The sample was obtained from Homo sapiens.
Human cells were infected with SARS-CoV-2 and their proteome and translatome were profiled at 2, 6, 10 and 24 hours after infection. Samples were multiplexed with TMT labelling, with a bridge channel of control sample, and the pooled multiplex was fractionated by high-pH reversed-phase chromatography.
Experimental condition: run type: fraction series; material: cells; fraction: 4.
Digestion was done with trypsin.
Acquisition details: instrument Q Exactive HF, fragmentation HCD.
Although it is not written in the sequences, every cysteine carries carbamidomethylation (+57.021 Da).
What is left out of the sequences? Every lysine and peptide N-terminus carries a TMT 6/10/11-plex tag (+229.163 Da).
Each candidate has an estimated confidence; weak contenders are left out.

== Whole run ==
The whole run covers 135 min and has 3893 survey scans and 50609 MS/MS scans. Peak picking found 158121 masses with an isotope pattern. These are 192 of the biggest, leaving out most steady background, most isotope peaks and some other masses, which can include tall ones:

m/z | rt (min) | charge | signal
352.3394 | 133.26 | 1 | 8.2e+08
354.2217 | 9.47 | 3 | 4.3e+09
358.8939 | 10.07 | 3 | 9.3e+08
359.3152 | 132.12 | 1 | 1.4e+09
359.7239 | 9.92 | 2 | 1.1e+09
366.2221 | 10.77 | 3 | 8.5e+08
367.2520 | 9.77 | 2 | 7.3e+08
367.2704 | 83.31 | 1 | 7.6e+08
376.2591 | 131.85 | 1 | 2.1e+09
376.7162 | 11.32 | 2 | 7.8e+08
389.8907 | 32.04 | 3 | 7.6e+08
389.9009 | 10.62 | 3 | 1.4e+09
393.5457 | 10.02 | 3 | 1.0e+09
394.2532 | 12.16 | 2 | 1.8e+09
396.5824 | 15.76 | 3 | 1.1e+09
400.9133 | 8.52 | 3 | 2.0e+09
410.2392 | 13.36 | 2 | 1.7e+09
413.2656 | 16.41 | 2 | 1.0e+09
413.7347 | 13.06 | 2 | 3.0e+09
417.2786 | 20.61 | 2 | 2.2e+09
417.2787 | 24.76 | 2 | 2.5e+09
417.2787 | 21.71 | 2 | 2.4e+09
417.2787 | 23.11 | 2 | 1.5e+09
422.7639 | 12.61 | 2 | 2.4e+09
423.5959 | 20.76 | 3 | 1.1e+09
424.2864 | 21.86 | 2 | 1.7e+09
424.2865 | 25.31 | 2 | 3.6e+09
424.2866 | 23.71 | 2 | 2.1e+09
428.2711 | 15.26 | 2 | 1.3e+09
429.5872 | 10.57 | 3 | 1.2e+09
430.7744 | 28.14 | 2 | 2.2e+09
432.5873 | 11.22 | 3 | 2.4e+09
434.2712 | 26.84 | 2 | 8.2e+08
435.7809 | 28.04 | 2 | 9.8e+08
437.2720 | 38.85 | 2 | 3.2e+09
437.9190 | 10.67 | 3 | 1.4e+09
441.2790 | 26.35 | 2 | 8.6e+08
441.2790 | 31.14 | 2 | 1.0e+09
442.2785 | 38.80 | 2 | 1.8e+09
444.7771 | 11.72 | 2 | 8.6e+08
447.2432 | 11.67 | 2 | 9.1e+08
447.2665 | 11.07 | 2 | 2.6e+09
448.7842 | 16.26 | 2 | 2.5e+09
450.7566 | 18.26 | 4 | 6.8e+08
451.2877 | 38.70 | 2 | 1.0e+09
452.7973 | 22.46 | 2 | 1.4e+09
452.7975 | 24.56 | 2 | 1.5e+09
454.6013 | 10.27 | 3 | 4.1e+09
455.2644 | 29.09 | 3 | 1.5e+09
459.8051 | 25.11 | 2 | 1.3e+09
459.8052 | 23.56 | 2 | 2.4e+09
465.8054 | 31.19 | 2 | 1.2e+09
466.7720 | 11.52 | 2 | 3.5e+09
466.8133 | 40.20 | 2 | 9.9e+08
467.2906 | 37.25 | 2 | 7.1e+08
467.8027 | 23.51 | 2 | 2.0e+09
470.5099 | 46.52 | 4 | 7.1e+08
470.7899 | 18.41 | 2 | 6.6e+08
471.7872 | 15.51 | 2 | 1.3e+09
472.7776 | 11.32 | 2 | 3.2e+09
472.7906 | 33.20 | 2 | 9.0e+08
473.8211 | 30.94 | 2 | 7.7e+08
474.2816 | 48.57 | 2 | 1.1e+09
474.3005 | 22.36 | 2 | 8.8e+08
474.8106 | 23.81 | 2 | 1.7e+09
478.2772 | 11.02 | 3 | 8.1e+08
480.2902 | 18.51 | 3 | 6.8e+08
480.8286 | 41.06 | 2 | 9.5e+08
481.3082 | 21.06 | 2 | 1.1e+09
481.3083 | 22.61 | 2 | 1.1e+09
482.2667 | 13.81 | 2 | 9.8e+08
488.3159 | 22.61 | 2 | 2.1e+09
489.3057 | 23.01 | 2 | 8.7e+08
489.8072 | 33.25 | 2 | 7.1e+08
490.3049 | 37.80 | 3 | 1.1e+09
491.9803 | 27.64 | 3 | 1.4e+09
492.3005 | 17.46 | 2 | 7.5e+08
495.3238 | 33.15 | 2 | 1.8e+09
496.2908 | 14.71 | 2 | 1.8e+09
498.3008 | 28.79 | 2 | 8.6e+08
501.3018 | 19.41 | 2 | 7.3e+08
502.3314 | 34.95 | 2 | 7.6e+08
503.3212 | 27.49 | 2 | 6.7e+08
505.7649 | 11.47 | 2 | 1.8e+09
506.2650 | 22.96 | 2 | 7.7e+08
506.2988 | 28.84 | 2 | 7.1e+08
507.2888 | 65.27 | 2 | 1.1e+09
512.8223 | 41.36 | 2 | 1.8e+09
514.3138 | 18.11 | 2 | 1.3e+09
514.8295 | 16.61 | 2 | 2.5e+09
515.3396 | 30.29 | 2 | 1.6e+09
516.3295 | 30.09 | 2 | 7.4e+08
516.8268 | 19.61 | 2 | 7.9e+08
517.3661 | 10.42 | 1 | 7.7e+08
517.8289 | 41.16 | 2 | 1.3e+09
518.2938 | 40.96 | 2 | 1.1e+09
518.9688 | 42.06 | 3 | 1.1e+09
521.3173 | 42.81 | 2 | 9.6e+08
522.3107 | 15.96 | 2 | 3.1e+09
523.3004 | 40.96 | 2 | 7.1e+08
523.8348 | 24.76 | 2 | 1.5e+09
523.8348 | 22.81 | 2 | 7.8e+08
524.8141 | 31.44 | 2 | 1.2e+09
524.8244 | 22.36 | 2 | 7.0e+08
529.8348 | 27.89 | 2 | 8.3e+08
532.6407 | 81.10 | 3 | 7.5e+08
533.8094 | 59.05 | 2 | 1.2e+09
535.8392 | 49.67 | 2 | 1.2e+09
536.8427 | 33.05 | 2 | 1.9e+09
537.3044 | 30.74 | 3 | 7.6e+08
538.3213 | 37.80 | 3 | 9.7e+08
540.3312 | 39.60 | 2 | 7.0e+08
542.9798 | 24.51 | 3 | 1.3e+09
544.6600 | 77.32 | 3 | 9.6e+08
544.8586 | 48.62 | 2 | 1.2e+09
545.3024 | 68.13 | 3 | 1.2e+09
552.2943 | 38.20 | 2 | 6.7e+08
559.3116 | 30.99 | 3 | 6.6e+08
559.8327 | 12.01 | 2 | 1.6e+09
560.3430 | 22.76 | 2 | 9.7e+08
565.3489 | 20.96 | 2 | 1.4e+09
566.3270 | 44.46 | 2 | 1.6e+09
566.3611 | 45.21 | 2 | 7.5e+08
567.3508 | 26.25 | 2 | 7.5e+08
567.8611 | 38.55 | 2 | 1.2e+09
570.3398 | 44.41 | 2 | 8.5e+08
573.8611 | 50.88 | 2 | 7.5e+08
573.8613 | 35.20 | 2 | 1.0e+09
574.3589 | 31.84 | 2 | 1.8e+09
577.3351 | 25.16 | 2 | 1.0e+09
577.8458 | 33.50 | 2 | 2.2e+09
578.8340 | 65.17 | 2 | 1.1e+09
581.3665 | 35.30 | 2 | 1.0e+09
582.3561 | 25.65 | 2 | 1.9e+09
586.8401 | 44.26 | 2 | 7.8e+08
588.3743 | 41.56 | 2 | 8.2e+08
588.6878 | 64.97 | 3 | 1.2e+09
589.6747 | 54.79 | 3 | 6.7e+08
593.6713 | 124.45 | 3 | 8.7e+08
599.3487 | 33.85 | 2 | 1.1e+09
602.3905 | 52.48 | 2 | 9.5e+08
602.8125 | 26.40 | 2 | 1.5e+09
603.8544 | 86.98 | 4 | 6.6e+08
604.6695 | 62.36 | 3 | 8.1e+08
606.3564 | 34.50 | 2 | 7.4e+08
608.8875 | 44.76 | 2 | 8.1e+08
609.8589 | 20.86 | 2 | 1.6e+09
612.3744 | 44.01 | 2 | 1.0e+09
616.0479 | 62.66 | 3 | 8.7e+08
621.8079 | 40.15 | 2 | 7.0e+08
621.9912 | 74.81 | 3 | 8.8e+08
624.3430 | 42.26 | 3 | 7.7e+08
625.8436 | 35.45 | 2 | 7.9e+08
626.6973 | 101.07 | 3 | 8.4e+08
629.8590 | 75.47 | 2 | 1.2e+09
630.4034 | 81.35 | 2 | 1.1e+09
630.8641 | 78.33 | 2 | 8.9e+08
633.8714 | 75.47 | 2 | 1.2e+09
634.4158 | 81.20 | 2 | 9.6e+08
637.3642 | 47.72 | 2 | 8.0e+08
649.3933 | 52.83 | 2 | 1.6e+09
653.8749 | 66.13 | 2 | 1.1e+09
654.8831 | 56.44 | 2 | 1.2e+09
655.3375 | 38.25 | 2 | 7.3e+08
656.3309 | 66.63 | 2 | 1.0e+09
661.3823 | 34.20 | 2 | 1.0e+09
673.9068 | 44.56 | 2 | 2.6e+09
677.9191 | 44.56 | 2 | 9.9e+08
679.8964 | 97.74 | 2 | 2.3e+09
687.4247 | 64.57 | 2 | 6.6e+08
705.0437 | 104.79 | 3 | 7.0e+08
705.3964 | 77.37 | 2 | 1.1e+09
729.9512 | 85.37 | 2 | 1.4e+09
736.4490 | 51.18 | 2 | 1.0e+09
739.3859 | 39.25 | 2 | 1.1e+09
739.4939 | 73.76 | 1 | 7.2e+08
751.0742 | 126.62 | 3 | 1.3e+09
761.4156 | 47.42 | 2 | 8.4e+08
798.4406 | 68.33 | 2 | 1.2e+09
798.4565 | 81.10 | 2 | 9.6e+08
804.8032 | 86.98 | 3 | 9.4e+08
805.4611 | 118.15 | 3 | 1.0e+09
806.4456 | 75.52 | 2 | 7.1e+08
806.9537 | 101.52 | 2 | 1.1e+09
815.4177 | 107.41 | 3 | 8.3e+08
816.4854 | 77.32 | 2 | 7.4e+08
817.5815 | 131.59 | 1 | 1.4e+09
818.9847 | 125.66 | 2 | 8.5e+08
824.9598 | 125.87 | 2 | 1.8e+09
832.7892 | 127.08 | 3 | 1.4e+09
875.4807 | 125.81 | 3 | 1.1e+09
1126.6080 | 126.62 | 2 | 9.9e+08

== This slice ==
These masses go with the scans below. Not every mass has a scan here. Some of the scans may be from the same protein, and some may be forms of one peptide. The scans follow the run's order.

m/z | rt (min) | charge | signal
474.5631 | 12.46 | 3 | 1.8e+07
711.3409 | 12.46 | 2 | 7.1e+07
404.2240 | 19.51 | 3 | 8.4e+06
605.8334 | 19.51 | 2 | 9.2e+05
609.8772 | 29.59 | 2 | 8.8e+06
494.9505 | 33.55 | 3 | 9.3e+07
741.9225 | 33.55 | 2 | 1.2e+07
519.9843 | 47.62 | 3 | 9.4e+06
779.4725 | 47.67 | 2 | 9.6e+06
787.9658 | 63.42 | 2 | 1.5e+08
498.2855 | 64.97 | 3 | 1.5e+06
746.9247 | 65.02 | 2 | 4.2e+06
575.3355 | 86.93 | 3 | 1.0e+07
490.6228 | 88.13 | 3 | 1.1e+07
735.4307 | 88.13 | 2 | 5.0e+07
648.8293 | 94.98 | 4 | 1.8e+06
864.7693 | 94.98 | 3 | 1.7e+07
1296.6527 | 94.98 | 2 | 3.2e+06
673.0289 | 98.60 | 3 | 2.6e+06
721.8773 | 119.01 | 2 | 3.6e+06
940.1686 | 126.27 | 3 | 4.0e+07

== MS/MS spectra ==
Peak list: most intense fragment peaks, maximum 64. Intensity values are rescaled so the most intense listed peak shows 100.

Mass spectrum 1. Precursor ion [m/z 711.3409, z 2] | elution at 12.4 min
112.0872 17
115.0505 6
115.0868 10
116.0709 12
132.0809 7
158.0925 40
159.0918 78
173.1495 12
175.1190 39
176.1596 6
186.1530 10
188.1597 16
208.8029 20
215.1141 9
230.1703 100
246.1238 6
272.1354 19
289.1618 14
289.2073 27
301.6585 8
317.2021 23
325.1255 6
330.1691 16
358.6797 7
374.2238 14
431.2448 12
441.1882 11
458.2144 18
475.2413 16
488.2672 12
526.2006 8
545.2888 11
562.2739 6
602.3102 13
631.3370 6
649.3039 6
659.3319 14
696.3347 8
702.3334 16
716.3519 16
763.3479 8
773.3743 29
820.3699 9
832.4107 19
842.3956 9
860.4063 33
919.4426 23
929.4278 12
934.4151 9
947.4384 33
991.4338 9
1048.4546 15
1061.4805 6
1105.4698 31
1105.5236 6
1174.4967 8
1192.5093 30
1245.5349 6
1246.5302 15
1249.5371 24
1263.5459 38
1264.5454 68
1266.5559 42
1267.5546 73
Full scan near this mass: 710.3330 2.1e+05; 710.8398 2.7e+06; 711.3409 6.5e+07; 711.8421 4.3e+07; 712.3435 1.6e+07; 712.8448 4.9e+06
Ions assigned:
ion	m/z
y1 +R	175.12
y3 +GG	289.16
y4 +W	475.24
y5 +S	562.27
y6 +S	649.30
y8 +GG	763.35
y9 +G	820.37
y11 +GG	934.42
y12 +G	991.43
y13 +G	1048.45
y14 +G	1105.47
b1 +S	317.20
b2 +G	374.22
b3 +G	431.24
b4 +G	488.27
b5 +G	545.29
b6 +G	602.31
b7 +G	659.33
b8 +G	716.35
b9 +G	773.37
b10 +S	860.41
b11 +S	947.44
y1-17	158.09
y2-17	215.11
y3-17	272.14
y4-17	458.21
b10-18	842.40
b11-18	929.43
a1	289.21
a7	631.34
a10	832.41
a11	919.44
p-18^2	702.33
internal-GG	115.05
Imm-R-17	112.09
Imm-W	159.09
tag ion	230.17
Candidate sequences:
* SGGGGGGGGSSWGGR (high, 99%)
From: Heterogeneous nuclear ribonucleoprotein A0 (HNRNPA0, Q13151)

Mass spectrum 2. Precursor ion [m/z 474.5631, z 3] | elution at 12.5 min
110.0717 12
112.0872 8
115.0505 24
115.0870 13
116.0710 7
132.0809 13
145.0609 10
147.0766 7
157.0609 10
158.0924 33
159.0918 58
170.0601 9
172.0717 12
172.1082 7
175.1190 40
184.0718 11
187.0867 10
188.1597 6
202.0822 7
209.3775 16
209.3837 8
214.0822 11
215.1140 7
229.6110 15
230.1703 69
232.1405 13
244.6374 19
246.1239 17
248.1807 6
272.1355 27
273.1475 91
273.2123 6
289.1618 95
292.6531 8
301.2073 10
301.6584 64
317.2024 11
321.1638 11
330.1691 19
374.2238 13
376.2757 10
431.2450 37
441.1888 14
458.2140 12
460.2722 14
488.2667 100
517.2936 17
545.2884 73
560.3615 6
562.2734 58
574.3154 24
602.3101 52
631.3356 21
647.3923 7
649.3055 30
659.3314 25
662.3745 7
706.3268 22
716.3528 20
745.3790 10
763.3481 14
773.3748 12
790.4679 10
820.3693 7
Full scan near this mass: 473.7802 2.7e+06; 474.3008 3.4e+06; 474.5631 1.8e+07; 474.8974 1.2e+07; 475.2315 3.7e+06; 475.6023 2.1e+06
The same neutral mass as scan 1, in a different charge state and at about the same time. Recurring here: scan 1's b8, b9, y1, y3, y5, y6, y8 and y9.
Ions assigned:
ion	m/z
y1 +R	175.12
y2 +G	232.14
y3 +G	289.16
y5 +SW	562.27
y6 +S	649.31
y7 +G	706.33
y8 +G	763.35
y9 +G	820.37
b1 +S	317.20
b2 +G	374.22
b3 +G	431.25
b4 +G	488.27
b5 +G	545.29
b6 +G	602.31
b7 +G	659.33
b8 +G	716.35
b9 +G	773.37
y1-17	158.09
y2-17	215.11
y3-17	272.14
y4-17	458.21
y4-17^2	229.61
a4	460.27
a5	517.29
a6	574.32
a7	631.34
a9	745.38
internal-GG	115.05
internal-GS	145.06
internal-GGG	172.07
internal-GGS-18	184.07
internal-GGS	202.08
Imm-R-17	112.09
Imm-W	159.09
tag ion	230.17
Candidate sequences:
* SGGGGGGGGSSWGGR (high, 99%)
From: Heterogeneous nuclear ribonucleoprotein A0 (HNRNPA0, Q13151)

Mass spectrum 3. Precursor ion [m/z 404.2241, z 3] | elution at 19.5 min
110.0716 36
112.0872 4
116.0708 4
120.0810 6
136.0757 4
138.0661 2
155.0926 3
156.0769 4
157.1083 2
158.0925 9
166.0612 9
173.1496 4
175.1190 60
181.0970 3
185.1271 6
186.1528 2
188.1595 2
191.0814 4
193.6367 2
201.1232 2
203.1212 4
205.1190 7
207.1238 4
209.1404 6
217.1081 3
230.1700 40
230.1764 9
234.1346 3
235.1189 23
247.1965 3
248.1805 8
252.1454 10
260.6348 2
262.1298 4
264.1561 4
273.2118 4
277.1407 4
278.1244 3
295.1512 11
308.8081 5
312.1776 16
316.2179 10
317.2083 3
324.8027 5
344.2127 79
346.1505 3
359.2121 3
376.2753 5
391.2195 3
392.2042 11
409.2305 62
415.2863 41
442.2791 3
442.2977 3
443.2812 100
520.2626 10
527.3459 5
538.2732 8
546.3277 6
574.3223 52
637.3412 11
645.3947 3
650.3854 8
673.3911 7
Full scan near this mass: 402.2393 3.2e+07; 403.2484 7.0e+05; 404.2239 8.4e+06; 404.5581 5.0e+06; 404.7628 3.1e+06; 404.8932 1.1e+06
Ions assigned:
ion	m/z
y1 +R	175.12
y2 +H	312.18
y3 +P	409.23
y3^2	205.12
y4 +E	538.27
y5 +V	637.34
b1 +N	344.21
b2 +V	443.28
b3 +M	574.32
b4 +V	673.39
y1-18	157.11
y1-17	158.09
y2-17	295.15
y3-18	391.22
y3-17	392.20
y4-18	520.26
y4-18^2	260.63
a1	316.22
a2	415.29
a3	546.33
a4	645.39
internal-PH-28	207.12
internal-PH	235.12
Imm-H	110.07
Imm-R-17	112.09
tag ion	230.17
Candidate sequences:
* NVMVEPHR (high, 99%)
From: rRNA 2'-O-methyltransferase fibrillarin (FBL, P22087)

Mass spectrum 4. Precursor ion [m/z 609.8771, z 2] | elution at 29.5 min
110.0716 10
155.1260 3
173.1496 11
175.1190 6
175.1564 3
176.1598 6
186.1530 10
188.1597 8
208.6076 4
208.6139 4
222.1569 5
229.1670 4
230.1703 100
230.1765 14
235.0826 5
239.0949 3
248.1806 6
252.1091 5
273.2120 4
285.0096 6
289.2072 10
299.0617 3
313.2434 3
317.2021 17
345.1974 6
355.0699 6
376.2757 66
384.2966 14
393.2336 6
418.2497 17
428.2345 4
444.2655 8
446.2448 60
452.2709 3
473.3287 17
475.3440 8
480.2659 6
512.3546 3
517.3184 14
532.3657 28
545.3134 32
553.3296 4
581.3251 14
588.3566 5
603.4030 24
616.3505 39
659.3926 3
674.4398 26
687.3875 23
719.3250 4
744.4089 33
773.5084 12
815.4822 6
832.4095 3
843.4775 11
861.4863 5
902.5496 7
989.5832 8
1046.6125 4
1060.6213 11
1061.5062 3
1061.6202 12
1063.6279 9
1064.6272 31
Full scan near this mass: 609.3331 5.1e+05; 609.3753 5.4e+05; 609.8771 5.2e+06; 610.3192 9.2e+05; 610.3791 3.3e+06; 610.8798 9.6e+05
Ions assigned:
ion	m/z
y1 +K	376.28
y2 +V	475.34
y3 +G	532.37
y4 +A	603.40
y5 +A	674.44
y6 +V	773.51
y7 +E	902.55
b1 +S	317.20
b2 +E	446.24
b3 +V	545.31
b4 +A	616.35
b5 +A	687.39
b6 +G	744.41
b7 +V	843.48
b2-18	428.23
a1	289.21
a2	418.25
a3	517.32
a4	588.36
a5	659.39
a7	815.48
tag ion	230.17
Candidate sequences:
* SEVAAGVK (high, 99%)
From: Exosome complex component 10 (EXOSC10, Q01780)

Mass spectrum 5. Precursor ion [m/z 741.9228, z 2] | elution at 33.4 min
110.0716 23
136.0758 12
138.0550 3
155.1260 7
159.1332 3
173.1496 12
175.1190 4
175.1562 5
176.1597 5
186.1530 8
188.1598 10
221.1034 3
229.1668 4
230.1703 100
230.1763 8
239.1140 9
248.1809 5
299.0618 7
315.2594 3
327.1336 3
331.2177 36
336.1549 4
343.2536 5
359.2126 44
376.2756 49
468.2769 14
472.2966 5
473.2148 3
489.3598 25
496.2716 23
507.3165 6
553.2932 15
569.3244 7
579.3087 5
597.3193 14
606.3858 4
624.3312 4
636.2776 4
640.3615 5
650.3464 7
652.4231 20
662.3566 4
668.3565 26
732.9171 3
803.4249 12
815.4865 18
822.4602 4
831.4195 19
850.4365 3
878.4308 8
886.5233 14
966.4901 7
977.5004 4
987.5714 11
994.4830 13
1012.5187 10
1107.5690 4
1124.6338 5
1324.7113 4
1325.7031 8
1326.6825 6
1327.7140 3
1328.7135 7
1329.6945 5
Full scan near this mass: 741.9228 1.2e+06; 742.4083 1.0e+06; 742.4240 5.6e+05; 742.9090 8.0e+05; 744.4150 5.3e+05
Ions assigned:
ion	m/z
y1 +K	376.28
y2 +I	489.36
y3 +Y	652.42
y4 +Y	815.49
y5 +A	886.52
y6 +T	987.57
y7 +H	1124.63
b1 +E	359.21
b2 +H	496.27
b3 +T	597.32
b4 +A	668.36
b5 +Y	831.42
b6 +Y	994.48
b7 +I	1107.57
b3-18	579.31
b4-18	650.35
a1	331.22
a2	468.28
a3	569.32
a4	640.36
a5	803.42
a6	966.49
p-18^2	732.92
internal-HT-18	221.10
internal-HT	239.11
internal-YY	327.13
internal-TAY	336.15
internal-HTAY	473.21
Imm-H	110.07
Imm-Y	136.08
tag ion	230.17
Candidate sequences:
* EHTAYYIK (high, 99%)
From: Cytochrome b-c1 complex subunit 1, mitochondrial (UQCRC1, P31930)

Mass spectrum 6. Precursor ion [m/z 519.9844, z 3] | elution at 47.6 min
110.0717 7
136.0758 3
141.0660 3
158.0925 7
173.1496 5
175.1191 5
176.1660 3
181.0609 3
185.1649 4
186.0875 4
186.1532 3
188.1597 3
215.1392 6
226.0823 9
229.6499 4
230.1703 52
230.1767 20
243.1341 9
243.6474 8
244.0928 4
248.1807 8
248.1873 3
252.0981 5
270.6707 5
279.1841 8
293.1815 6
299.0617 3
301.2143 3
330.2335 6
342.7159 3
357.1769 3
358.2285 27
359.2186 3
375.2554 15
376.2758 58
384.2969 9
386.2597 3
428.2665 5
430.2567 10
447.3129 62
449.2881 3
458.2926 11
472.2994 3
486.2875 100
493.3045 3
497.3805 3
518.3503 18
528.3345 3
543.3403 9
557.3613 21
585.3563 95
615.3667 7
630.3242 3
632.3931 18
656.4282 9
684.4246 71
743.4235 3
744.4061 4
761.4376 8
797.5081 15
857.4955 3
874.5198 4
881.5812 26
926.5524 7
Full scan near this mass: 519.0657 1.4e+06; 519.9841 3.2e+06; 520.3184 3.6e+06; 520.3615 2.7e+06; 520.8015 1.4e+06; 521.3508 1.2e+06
Ions assigned:
ion	m/z
y1 +K	376.28
y2 +A	447.31
y3 +A	518.35
y4 +N	632.39
y5 +E	761.44
y6 +L	874.52
b1 +Q	358.23
b2 +Q	486.29
b3 +V	585.36
b4 +V	684.42
b5 +L	797.51
b6 +E	926.55
y4-17	615.37
y5-18	743.42
y5-17	744.41
y6-17	857.50
a1	330.23
a2	458.29
a3	557.36
a4	656.43
internal-NA-28	158.09
internal-NA	186.09
internal-LE-28	215.14
internal-EN-18	226.08
internal-LE	243.13
internal-EN	244.09
internal-LEN	357.18
tag ion	230.17
Candidate sequences:
* QQVVLENAAK (high, 99%)
From: Exosome complex component 10 (EXOSC10, Q01780)

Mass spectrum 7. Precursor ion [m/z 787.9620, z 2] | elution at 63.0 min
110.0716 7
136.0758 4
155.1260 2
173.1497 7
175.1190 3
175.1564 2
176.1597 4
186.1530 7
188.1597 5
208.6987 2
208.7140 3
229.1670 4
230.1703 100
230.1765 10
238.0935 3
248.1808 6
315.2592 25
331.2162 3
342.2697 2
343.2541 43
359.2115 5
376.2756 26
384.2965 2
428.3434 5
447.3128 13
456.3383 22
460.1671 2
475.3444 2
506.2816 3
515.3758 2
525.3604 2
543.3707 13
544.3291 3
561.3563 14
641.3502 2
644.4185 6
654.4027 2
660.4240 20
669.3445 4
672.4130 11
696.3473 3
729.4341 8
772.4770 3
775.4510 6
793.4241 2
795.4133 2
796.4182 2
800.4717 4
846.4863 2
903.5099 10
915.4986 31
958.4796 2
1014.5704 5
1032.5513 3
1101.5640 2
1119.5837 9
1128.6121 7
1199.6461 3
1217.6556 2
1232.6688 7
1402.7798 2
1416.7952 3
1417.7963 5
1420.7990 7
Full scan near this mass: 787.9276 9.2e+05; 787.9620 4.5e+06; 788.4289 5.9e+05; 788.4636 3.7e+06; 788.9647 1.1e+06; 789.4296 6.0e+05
Ions assigned:
ion	m/z
y1 +K	376.28
y2 +A	447.31
y3 +N	561.36
y4 +V	660.42
y5 +D	775.45
y6 +A	846.49
y7 +G	903.51
y8 +E	1032.55
y9 +S	1119.58
y10 +L	1232.67
b1 +L	343.25
b2 +L	456.34
b3 +S	543.37
b4 +E	672.41
b5 +G	729.43
b6 +A	800.47
b7 +D	915.50
b8 +V	1014.57
b9 +N	1128.61
b10 +A	1199.65
y3-17	544.33
y9-18	1101.56
b3-18	525.36
b4-18	654.40
a1	315.26
a2	428.34
a3	515.38
a4	644.42
a6	772.48
tag ion	230.17
Candidate sequences:
* LLSEGADVNAK (high, 99%)
From: Mitochondrial disaggregase (CLPB, Q9H078)

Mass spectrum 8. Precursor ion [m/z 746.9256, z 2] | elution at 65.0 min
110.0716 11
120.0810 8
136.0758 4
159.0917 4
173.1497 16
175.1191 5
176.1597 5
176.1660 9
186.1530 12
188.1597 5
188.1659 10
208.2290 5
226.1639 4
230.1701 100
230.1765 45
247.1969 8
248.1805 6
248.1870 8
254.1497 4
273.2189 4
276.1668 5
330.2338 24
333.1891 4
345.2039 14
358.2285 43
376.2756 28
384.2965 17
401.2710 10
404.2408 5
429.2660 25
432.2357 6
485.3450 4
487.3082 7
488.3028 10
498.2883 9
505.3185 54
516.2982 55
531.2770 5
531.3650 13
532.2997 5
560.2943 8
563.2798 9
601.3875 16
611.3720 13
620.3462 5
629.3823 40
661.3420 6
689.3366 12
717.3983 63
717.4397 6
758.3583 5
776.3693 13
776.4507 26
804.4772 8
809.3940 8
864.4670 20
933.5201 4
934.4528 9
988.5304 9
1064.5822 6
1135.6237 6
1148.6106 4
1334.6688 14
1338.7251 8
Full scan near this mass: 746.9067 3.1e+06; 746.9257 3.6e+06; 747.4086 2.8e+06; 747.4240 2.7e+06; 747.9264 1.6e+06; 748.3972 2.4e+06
Ions assigned:
ion	m/z
y1 +K	376.28
y2 +E	505.32
y3 +D	620.35
y4 +P	717.40
y5 +F	864.47
y7 +SL	1064.58
y8 +A	1135.62
b1 +Q	358.23
b2 +A	429.27
b3 +S	516.30
b4 +L	629.38
b5 +F	776.45
b7 +PD	988.53
y2-18	487.31
b3-18	498.29
b4-18	611.37
a1	330.23
a2	401.27
a3	488.30
a4	601.39
Imm-F	120.08
tag ion	230.17
Candidate sequences:
* QASLFPDEK (high, 99%)
From: Exosome complex component 10 (EXOSC10, Q01780)

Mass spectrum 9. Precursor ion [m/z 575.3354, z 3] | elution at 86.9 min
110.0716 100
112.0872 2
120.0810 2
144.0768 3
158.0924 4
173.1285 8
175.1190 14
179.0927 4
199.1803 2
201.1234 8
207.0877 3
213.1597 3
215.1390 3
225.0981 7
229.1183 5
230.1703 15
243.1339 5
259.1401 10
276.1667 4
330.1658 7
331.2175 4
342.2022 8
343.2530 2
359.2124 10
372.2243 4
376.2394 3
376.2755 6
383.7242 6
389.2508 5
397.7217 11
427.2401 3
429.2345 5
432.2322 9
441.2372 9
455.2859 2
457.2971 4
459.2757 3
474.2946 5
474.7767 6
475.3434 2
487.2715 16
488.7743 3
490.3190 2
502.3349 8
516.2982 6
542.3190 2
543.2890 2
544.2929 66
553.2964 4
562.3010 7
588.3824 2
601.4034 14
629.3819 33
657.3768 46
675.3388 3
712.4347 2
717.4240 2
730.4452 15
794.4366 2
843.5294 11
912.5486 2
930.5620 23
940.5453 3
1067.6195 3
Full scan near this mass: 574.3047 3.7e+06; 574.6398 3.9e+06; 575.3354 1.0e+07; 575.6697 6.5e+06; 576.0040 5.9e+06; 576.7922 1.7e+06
Ions assigned:
ion	m/z
y1 +R	175.12
y2 +T	276.17
y3 +I	389.25
y4 +L	502.33
y5 +V	601.40
y6 +E	730.45
y7 +L	843.53
y8 +S	930.56
y9 +H	1067.62
b1 +E	359.21
b2 +Q	487.27
b3 +G	544.29
b4 +I	657.38
b5 +H	794.44
b5^2	397.72
b6^2 +S	441.24
b8^2 +LE	562.30
y1-17	158.09
y2-17	259.14
y3-17	372.22
y6-18	712.43
y8-18	912.55
b6-18^2	432.23
b7-18^2	488.77
b8-18^2	553.30
a1	331.22
a2	459.28
a3	516.30
a4	629.38
internal-SL-28	173.13
internal-SL	201.12
internal-HS-18	207.09
internal-VL	213.16
internal-IT	215.14
internal-HS	225.10
internal-EV	229.12
internal-LE	243.13
internal-SLE	330.17
internal-LEV	342.20
internal-SLEV	429.23
internal-LEVL	455.29
Imm-H	110.07
Imm-R-17	112.09
tag ion	230.17
Candidate sequences:
* EQGIHSLEVLITR (high, 99%)
From: a variant or close relative of Mitochondrial disaggregase (CLPB, Q9H078)

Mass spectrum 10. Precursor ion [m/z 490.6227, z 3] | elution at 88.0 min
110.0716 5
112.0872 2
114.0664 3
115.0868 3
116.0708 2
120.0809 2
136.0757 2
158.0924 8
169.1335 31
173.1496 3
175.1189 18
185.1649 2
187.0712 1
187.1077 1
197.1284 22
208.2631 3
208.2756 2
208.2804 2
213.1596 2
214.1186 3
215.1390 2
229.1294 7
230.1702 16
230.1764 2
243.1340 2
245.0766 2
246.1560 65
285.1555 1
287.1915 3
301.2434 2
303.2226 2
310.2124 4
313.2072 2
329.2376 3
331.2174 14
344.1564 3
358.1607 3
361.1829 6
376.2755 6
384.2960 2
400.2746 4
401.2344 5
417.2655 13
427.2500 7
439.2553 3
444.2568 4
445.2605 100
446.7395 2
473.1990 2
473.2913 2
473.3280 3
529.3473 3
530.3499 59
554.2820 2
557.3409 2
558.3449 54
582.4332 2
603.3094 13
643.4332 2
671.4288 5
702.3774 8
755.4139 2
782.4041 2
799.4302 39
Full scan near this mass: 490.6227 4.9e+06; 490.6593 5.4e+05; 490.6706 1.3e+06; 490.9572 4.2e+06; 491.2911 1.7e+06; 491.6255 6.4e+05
Ions assigned:
ion	m/z
y1 +R	175.12
y2 +A	246.16
y3 +D	361.18
y5 +IE	603.31
y6 +V	702.38
y7 +P	799.43
b1 +T	331.22
b2 +N	445.26
b3 +I	558.34
b4 +I	671.43
y1-17	158.09
y2-17	229.13
y3-17	344.16
y4-17	473.20
y7-17	782.40
b2-18	427.25
a1	303.22
a2	417.27
a3	530.35
a4	643.43
internal-PV-28	169.13
internal-VI-28	185.16
internal-DA	187.07
internal-PV	197.13
internal-VI	213.16
internal-IE-28	215.14
internal-IE	243.13
internal-ED	245.08
internal-IPV	310.21
internal-IED	358.16
internal-PVIE	439.26
internal-PVIED	554.28
Imm-R-17	112.09
tag ion	230.17
Candidate sequences:
* TNIIPVIEDAR (fairly high, 95%)
From: rRNA 2'-O-methyltransferase fibrillarin (FBL, P22087) (or a close relative)

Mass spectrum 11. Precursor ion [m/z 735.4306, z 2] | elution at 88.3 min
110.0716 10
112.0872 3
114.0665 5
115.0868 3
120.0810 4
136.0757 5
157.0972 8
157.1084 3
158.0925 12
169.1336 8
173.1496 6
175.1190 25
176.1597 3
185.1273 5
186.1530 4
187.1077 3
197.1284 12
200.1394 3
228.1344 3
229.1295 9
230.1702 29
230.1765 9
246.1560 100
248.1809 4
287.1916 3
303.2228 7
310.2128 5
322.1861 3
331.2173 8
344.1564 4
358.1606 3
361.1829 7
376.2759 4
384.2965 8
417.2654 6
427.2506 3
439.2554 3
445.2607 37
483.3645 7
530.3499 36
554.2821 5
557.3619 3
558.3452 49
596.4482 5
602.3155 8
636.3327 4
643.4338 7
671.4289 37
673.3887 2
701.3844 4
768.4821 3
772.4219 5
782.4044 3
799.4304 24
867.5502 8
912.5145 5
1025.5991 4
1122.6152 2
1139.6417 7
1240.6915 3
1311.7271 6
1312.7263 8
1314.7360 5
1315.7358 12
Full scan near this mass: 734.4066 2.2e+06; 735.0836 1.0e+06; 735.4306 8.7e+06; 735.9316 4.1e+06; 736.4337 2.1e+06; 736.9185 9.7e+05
Same neutral mass as scan 10, in a different charge state and at about the same time. Shared peaks include that scan's b1, b2, b3, b4, y1, y2, y3 and y7.
Ions assigned:
ion	m/z
y1 +R	175.12
y2 +A	246.16
y3 +D	361.18
y7	799.43
y8 +I	912.51
y9 +I	1025.60
y10 +N	1139.64
b1 +T	331.22
b2 +N	445.26
b3 +I	558.35
b4 +I	671.43
b5 +P	768.48
b6 +V	867.55
y1-18	157.11
y1-17	158.09
y2-17	229.13
y3-17	344.16
y7-17	782.40
y10-17	1122.62
b2-18	427.25
a1	303.22
a2	417.27
a3	530.35
a4	643.43
internal-PV-28	169.13
internal-PV	197.13
internal-NI-28	200.14
internal-NI	228.13
internal-IPV	310.21
internal-IED	358.16
internal-PVIE	439.26
internal-PVIED	554.28
Imm-R-17	112.09
tag ion	230.17
Candidate sequences:
* TNIIPVIEDAR (fairly high, 95%)
From: rRNA 2'-O-methyltransferase fibrillarin (FBL, P22087) (or a close relative)

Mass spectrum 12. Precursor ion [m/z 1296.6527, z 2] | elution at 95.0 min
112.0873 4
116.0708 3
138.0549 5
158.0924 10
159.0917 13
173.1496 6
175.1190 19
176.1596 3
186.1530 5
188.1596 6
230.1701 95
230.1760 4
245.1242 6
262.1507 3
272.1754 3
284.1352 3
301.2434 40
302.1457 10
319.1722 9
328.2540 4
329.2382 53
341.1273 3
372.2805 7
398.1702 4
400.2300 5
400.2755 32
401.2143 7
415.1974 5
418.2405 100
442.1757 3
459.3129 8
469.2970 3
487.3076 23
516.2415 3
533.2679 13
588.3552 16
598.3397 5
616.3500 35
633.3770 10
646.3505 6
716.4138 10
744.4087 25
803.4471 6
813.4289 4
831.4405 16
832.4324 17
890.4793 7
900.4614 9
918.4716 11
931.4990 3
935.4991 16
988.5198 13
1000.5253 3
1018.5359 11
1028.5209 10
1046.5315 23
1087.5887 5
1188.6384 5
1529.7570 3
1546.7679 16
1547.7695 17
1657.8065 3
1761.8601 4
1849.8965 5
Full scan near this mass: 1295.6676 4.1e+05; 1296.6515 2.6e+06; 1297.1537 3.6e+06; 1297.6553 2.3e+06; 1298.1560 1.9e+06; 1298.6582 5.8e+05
Ions assigned:
ion	m/z
y1 +R	175.12
y2 +S	262.15
y3 +G	319.17
y4 +V	418.24
y5 +D	533.27
y6 +I	646.35
y7 +W	832.43
y8 +V	931.50
y9 +G	988.52
y10 +V	1087.59
y11 +T	1188.64
y14 +PTC	1546.77
y16 +SQ	1761.86
b1 +V	329.24
b2 +A	400.28
b3 +S	487.31
b4 +E	616.35
b5 +Q	744.41
b6 +S	831.44
b7 +S	918.47
b8 +Q	1046.53
y1-17	158.09
y2-17	245.12
y3-17	302.15
y4-18	400.23
y4-17	401.21
y5-17	516.24
y15-17	1657.81
b3-18	469.30
b4-18	598.34
b6-18	813.43
b7-18	900.46
b8-18	1028.52
a1	301.24
a2	372.28
a3	459.31
a4	588.36
a5	716.41
a6	803.45
a7	890.48
a8	1018.54
internal-WID	415.20
Imm-R-17	112.09
Imm-W	159.09
tag ion	230.17
y14 iso1	1547.77
Candidate sequences:
* VASEQSSQPTCTVGVWIDVGSR (high, 99%)
From: Cytochrome b-c1 complex subunit 1, mitochondrial (UQCRC1, P31930)

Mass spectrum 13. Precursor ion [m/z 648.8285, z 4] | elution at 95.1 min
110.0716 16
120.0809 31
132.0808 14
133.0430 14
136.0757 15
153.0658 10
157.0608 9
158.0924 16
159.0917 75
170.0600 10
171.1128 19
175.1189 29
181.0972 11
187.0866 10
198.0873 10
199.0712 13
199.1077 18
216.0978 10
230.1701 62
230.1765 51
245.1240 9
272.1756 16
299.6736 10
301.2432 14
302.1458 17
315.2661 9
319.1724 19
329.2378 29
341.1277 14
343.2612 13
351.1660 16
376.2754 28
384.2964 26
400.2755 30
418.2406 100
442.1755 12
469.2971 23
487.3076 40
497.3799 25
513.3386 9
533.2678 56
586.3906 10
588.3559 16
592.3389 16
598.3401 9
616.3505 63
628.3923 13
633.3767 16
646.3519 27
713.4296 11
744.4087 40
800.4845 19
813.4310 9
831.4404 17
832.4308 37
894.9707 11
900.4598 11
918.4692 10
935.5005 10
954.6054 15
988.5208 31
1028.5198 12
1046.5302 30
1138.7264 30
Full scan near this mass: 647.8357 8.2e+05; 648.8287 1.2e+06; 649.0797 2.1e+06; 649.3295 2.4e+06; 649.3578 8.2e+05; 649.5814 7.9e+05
Same neutral mass as scan 12, in a different charge state and at about the same time. Recurring here: that scan's b8, y1, y3, y4, y5, y6, y7 and y9.
Ions assigned:
ion	m/z
y1 +R	175.12
y3 +GS	319.17
y4 +V	418.24
y5 +D	533.27
y6 +I	646.35
y7 +W	832.43
y9 +GV	988.52
b1 +V	329.24
b2 +A	400.28
b3 +S	487.31
b4 +E	616.35
b5 +Q	744.41
b6 +S	831.44
b7 +S	918.47
b8 +Q	1046.53
y1-17	158.09
y2-17	245.12
y3-17	302.15
b3-18	469.30
b4-18	598.34
b6-18	813.43
b7-18	900.46
b8-18	1028.52
a1	301.24
a4	588.36
internal-PT-28	171.11
internal-PT-18	181.10
internal-QS-18	198.09
internal-PT	199.11
internal-QS	216.10
Imm-C(cam)	133.04
Imm-W	159.09
tag ion	230.17
Candidate sequences:
* VASEQSSQPTCTVGVWIDVGSR (high, 99%)
From: Cytochrome b-c1 complex subunit 1, mitochondrial (UQCRC1, P31930)

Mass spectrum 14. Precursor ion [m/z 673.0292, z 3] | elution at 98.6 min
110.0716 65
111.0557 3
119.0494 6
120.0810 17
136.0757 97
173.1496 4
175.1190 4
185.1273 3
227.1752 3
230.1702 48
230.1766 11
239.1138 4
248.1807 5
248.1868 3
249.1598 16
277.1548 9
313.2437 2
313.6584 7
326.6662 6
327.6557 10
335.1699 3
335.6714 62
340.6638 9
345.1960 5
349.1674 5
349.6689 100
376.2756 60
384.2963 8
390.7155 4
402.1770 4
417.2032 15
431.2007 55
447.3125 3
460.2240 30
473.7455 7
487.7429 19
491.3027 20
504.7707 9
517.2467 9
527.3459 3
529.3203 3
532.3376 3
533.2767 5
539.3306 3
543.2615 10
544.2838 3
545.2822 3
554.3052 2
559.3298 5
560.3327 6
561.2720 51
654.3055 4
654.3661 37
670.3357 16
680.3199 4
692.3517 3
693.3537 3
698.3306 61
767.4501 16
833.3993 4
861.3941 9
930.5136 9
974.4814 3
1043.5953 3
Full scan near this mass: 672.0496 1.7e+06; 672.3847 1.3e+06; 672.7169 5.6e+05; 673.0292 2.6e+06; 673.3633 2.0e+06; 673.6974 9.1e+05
Ions assigned:
ion	m/z
y1 +K	376.28
y2 +D	491.30
y3 +Y	654.37
y4 +I	767.45
y5 +Y	930.51
y6 +L	1043.60
b1 +D	345.20
b2 +D	460.22
b3 +T	561.27
b4 +H	698.33
b4^2	349.67
b5 +Y	861.39
b5^2	431.20
b6 +L	974.48
b6^2	487.74
b7^2 +L	544.28
b3-18	543.26
b4-18	680.32
b4-18^2	340.66
a3	533.28
a4	670.34
a5	833.40
internal-LL	227.18
internal-TH	239.11
internal-YL-28	249.16
internal-YL	277.15
internal-THY	402.18
Imm-H	110.07
Imm-Y	136.08
tag ion	230.17
Candidate sequences:
* DDTHYLLYIYDK (high, 99%)
From: Exosome complex component 10 (EXOSC10, Q01780)

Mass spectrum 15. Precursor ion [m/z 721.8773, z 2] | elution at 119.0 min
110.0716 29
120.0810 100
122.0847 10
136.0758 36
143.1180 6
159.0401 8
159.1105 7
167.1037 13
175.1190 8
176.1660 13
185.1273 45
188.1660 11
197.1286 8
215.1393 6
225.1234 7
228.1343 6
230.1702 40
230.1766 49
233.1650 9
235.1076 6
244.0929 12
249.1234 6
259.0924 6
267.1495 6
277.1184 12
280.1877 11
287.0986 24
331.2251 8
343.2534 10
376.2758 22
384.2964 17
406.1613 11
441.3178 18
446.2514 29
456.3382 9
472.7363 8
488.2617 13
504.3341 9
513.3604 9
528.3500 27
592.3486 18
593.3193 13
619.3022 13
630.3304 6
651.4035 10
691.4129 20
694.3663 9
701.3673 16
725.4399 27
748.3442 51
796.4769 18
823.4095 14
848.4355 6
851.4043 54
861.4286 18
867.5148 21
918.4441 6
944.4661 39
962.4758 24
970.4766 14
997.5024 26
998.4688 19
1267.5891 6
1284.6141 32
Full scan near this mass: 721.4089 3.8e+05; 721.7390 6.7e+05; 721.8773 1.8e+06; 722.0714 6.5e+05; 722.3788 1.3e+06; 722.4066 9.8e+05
Ions assigned: none made
Candidate sequences: unassigned

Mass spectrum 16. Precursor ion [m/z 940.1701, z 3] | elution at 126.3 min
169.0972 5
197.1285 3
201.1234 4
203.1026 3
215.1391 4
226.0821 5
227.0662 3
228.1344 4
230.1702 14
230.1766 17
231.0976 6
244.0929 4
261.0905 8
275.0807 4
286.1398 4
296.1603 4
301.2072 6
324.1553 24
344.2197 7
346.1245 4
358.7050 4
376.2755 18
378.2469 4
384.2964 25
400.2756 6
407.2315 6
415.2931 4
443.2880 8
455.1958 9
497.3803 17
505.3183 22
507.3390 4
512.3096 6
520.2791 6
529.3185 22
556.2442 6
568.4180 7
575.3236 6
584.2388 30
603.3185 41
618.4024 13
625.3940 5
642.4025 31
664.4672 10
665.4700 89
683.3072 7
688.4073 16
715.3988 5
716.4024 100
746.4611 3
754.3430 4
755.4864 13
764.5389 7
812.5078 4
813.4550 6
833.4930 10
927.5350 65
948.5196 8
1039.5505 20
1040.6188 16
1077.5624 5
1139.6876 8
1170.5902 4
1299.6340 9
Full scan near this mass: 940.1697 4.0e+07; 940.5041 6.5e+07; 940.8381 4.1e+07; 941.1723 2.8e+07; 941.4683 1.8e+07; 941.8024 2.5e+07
Ions assigned:
ion	m/z
y1 +K	376.28
y2 +E	505.32
y3 +I	618.40
y4 +Q	746.46
y5 +S	833.49
y6 +D	948.52
y7 +E	1077.56
b1 +A	301.21
b2 +V	400.28
b3 +E	529.32
b4 +L	642.40
b5 +L	755.49
b6 +G	812.51
b7 +D	927.54
b8 +I	1040.62
b9 +V	1139.69
internal-LGD	286.14
tag ion	230.17
Candidate sequences:
* AVELLGDIVQNCSLEDSQIEK (high, 99%)
From: Cytochrome b-c1 complex subunit 1, mitochondrial (UQCRC1, P31930)

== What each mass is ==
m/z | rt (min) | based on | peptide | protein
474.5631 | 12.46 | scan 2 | SGGGGGGGGSSWGGR | HNRNPA0
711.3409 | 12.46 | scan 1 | SGGGGGGGGSSWGGR | HNRNPA0
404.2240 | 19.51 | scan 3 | NVMVEPHR | FBL
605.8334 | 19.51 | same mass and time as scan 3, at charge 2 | NVMVEPHR | FBL
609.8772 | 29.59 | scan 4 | SEVAAGVK | EXOSC10
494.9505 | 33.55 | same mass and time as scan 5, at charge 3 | EHTAYYIK | UQCRC1
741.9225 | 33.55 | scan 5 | EHTAYYIK | UQCRC1
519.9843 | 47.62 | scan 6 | QQVVLENAAK | EXOSC10
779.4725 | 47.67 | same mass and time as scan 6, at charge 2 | QQVVLENAAK | EXOSC10
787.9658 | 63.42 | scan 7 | LLSEGADVNAK | CLPB
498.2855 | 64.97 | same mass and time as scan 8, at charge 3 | QASLFPDEK | EXOSC10
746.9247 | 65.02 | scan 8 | QASLFPDEK | EXOSC10
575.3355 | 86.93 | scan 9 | EQGIHSLEVLITR | a variant or close relative of CLPB
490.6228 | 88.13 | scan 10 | TNIIPVIEDAR | FBL (or a close relative)
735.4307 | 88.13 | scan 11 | TNIIPVIEDAR | FBL (or a close relative)
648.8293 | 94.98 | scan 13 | VASEQSSQPTCTVGVWIDVGSR | UQCRC1
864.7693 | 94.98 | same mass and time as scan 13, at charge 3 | VASEQSSQPTCTVGVWIDVGSR | UQCRC1
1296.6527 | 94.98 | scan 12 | VASEQSSQPTCTVGVWIDVGSR | UQCRC1
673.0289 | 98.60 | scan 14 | DDTHYLLYIYDK | EXOSC10
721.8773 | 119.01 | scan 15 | no label | -
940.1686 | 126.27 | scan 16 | AVELLGDIVQNCSLEDSQIEK | UQCRC1

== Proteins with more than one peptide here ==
- Scans 3, 10 and 11: 2 peptides of rRNA 2'-O-methyltransferase fibrillarin (FBL, P22087). These scans cover residues 85-92 and 208-218 of its 321 residues. 1 of the peptides could also come from a close relative.
- Scans 4, 6, 8 and 14: 4 peptides of Exosome complex component 10 (EXOSC10, Q01780). These scans cover residues 439-450, 584-591, 634-642 and 769-778 of its 885 residues.
- Scans 5, 12, 13 and 16: 3 peptides of Cytochrome b-c1 complex subunit 1, mitochondrial (UQCRC1, P31930). These scans cover residues 59-80, 127-134 and 143-163 of its 480 residues.
- Scans 7 and 9: 2 peptides of Mitochondrial disaggregase (CLPB, Q9H078) or of its close relatives.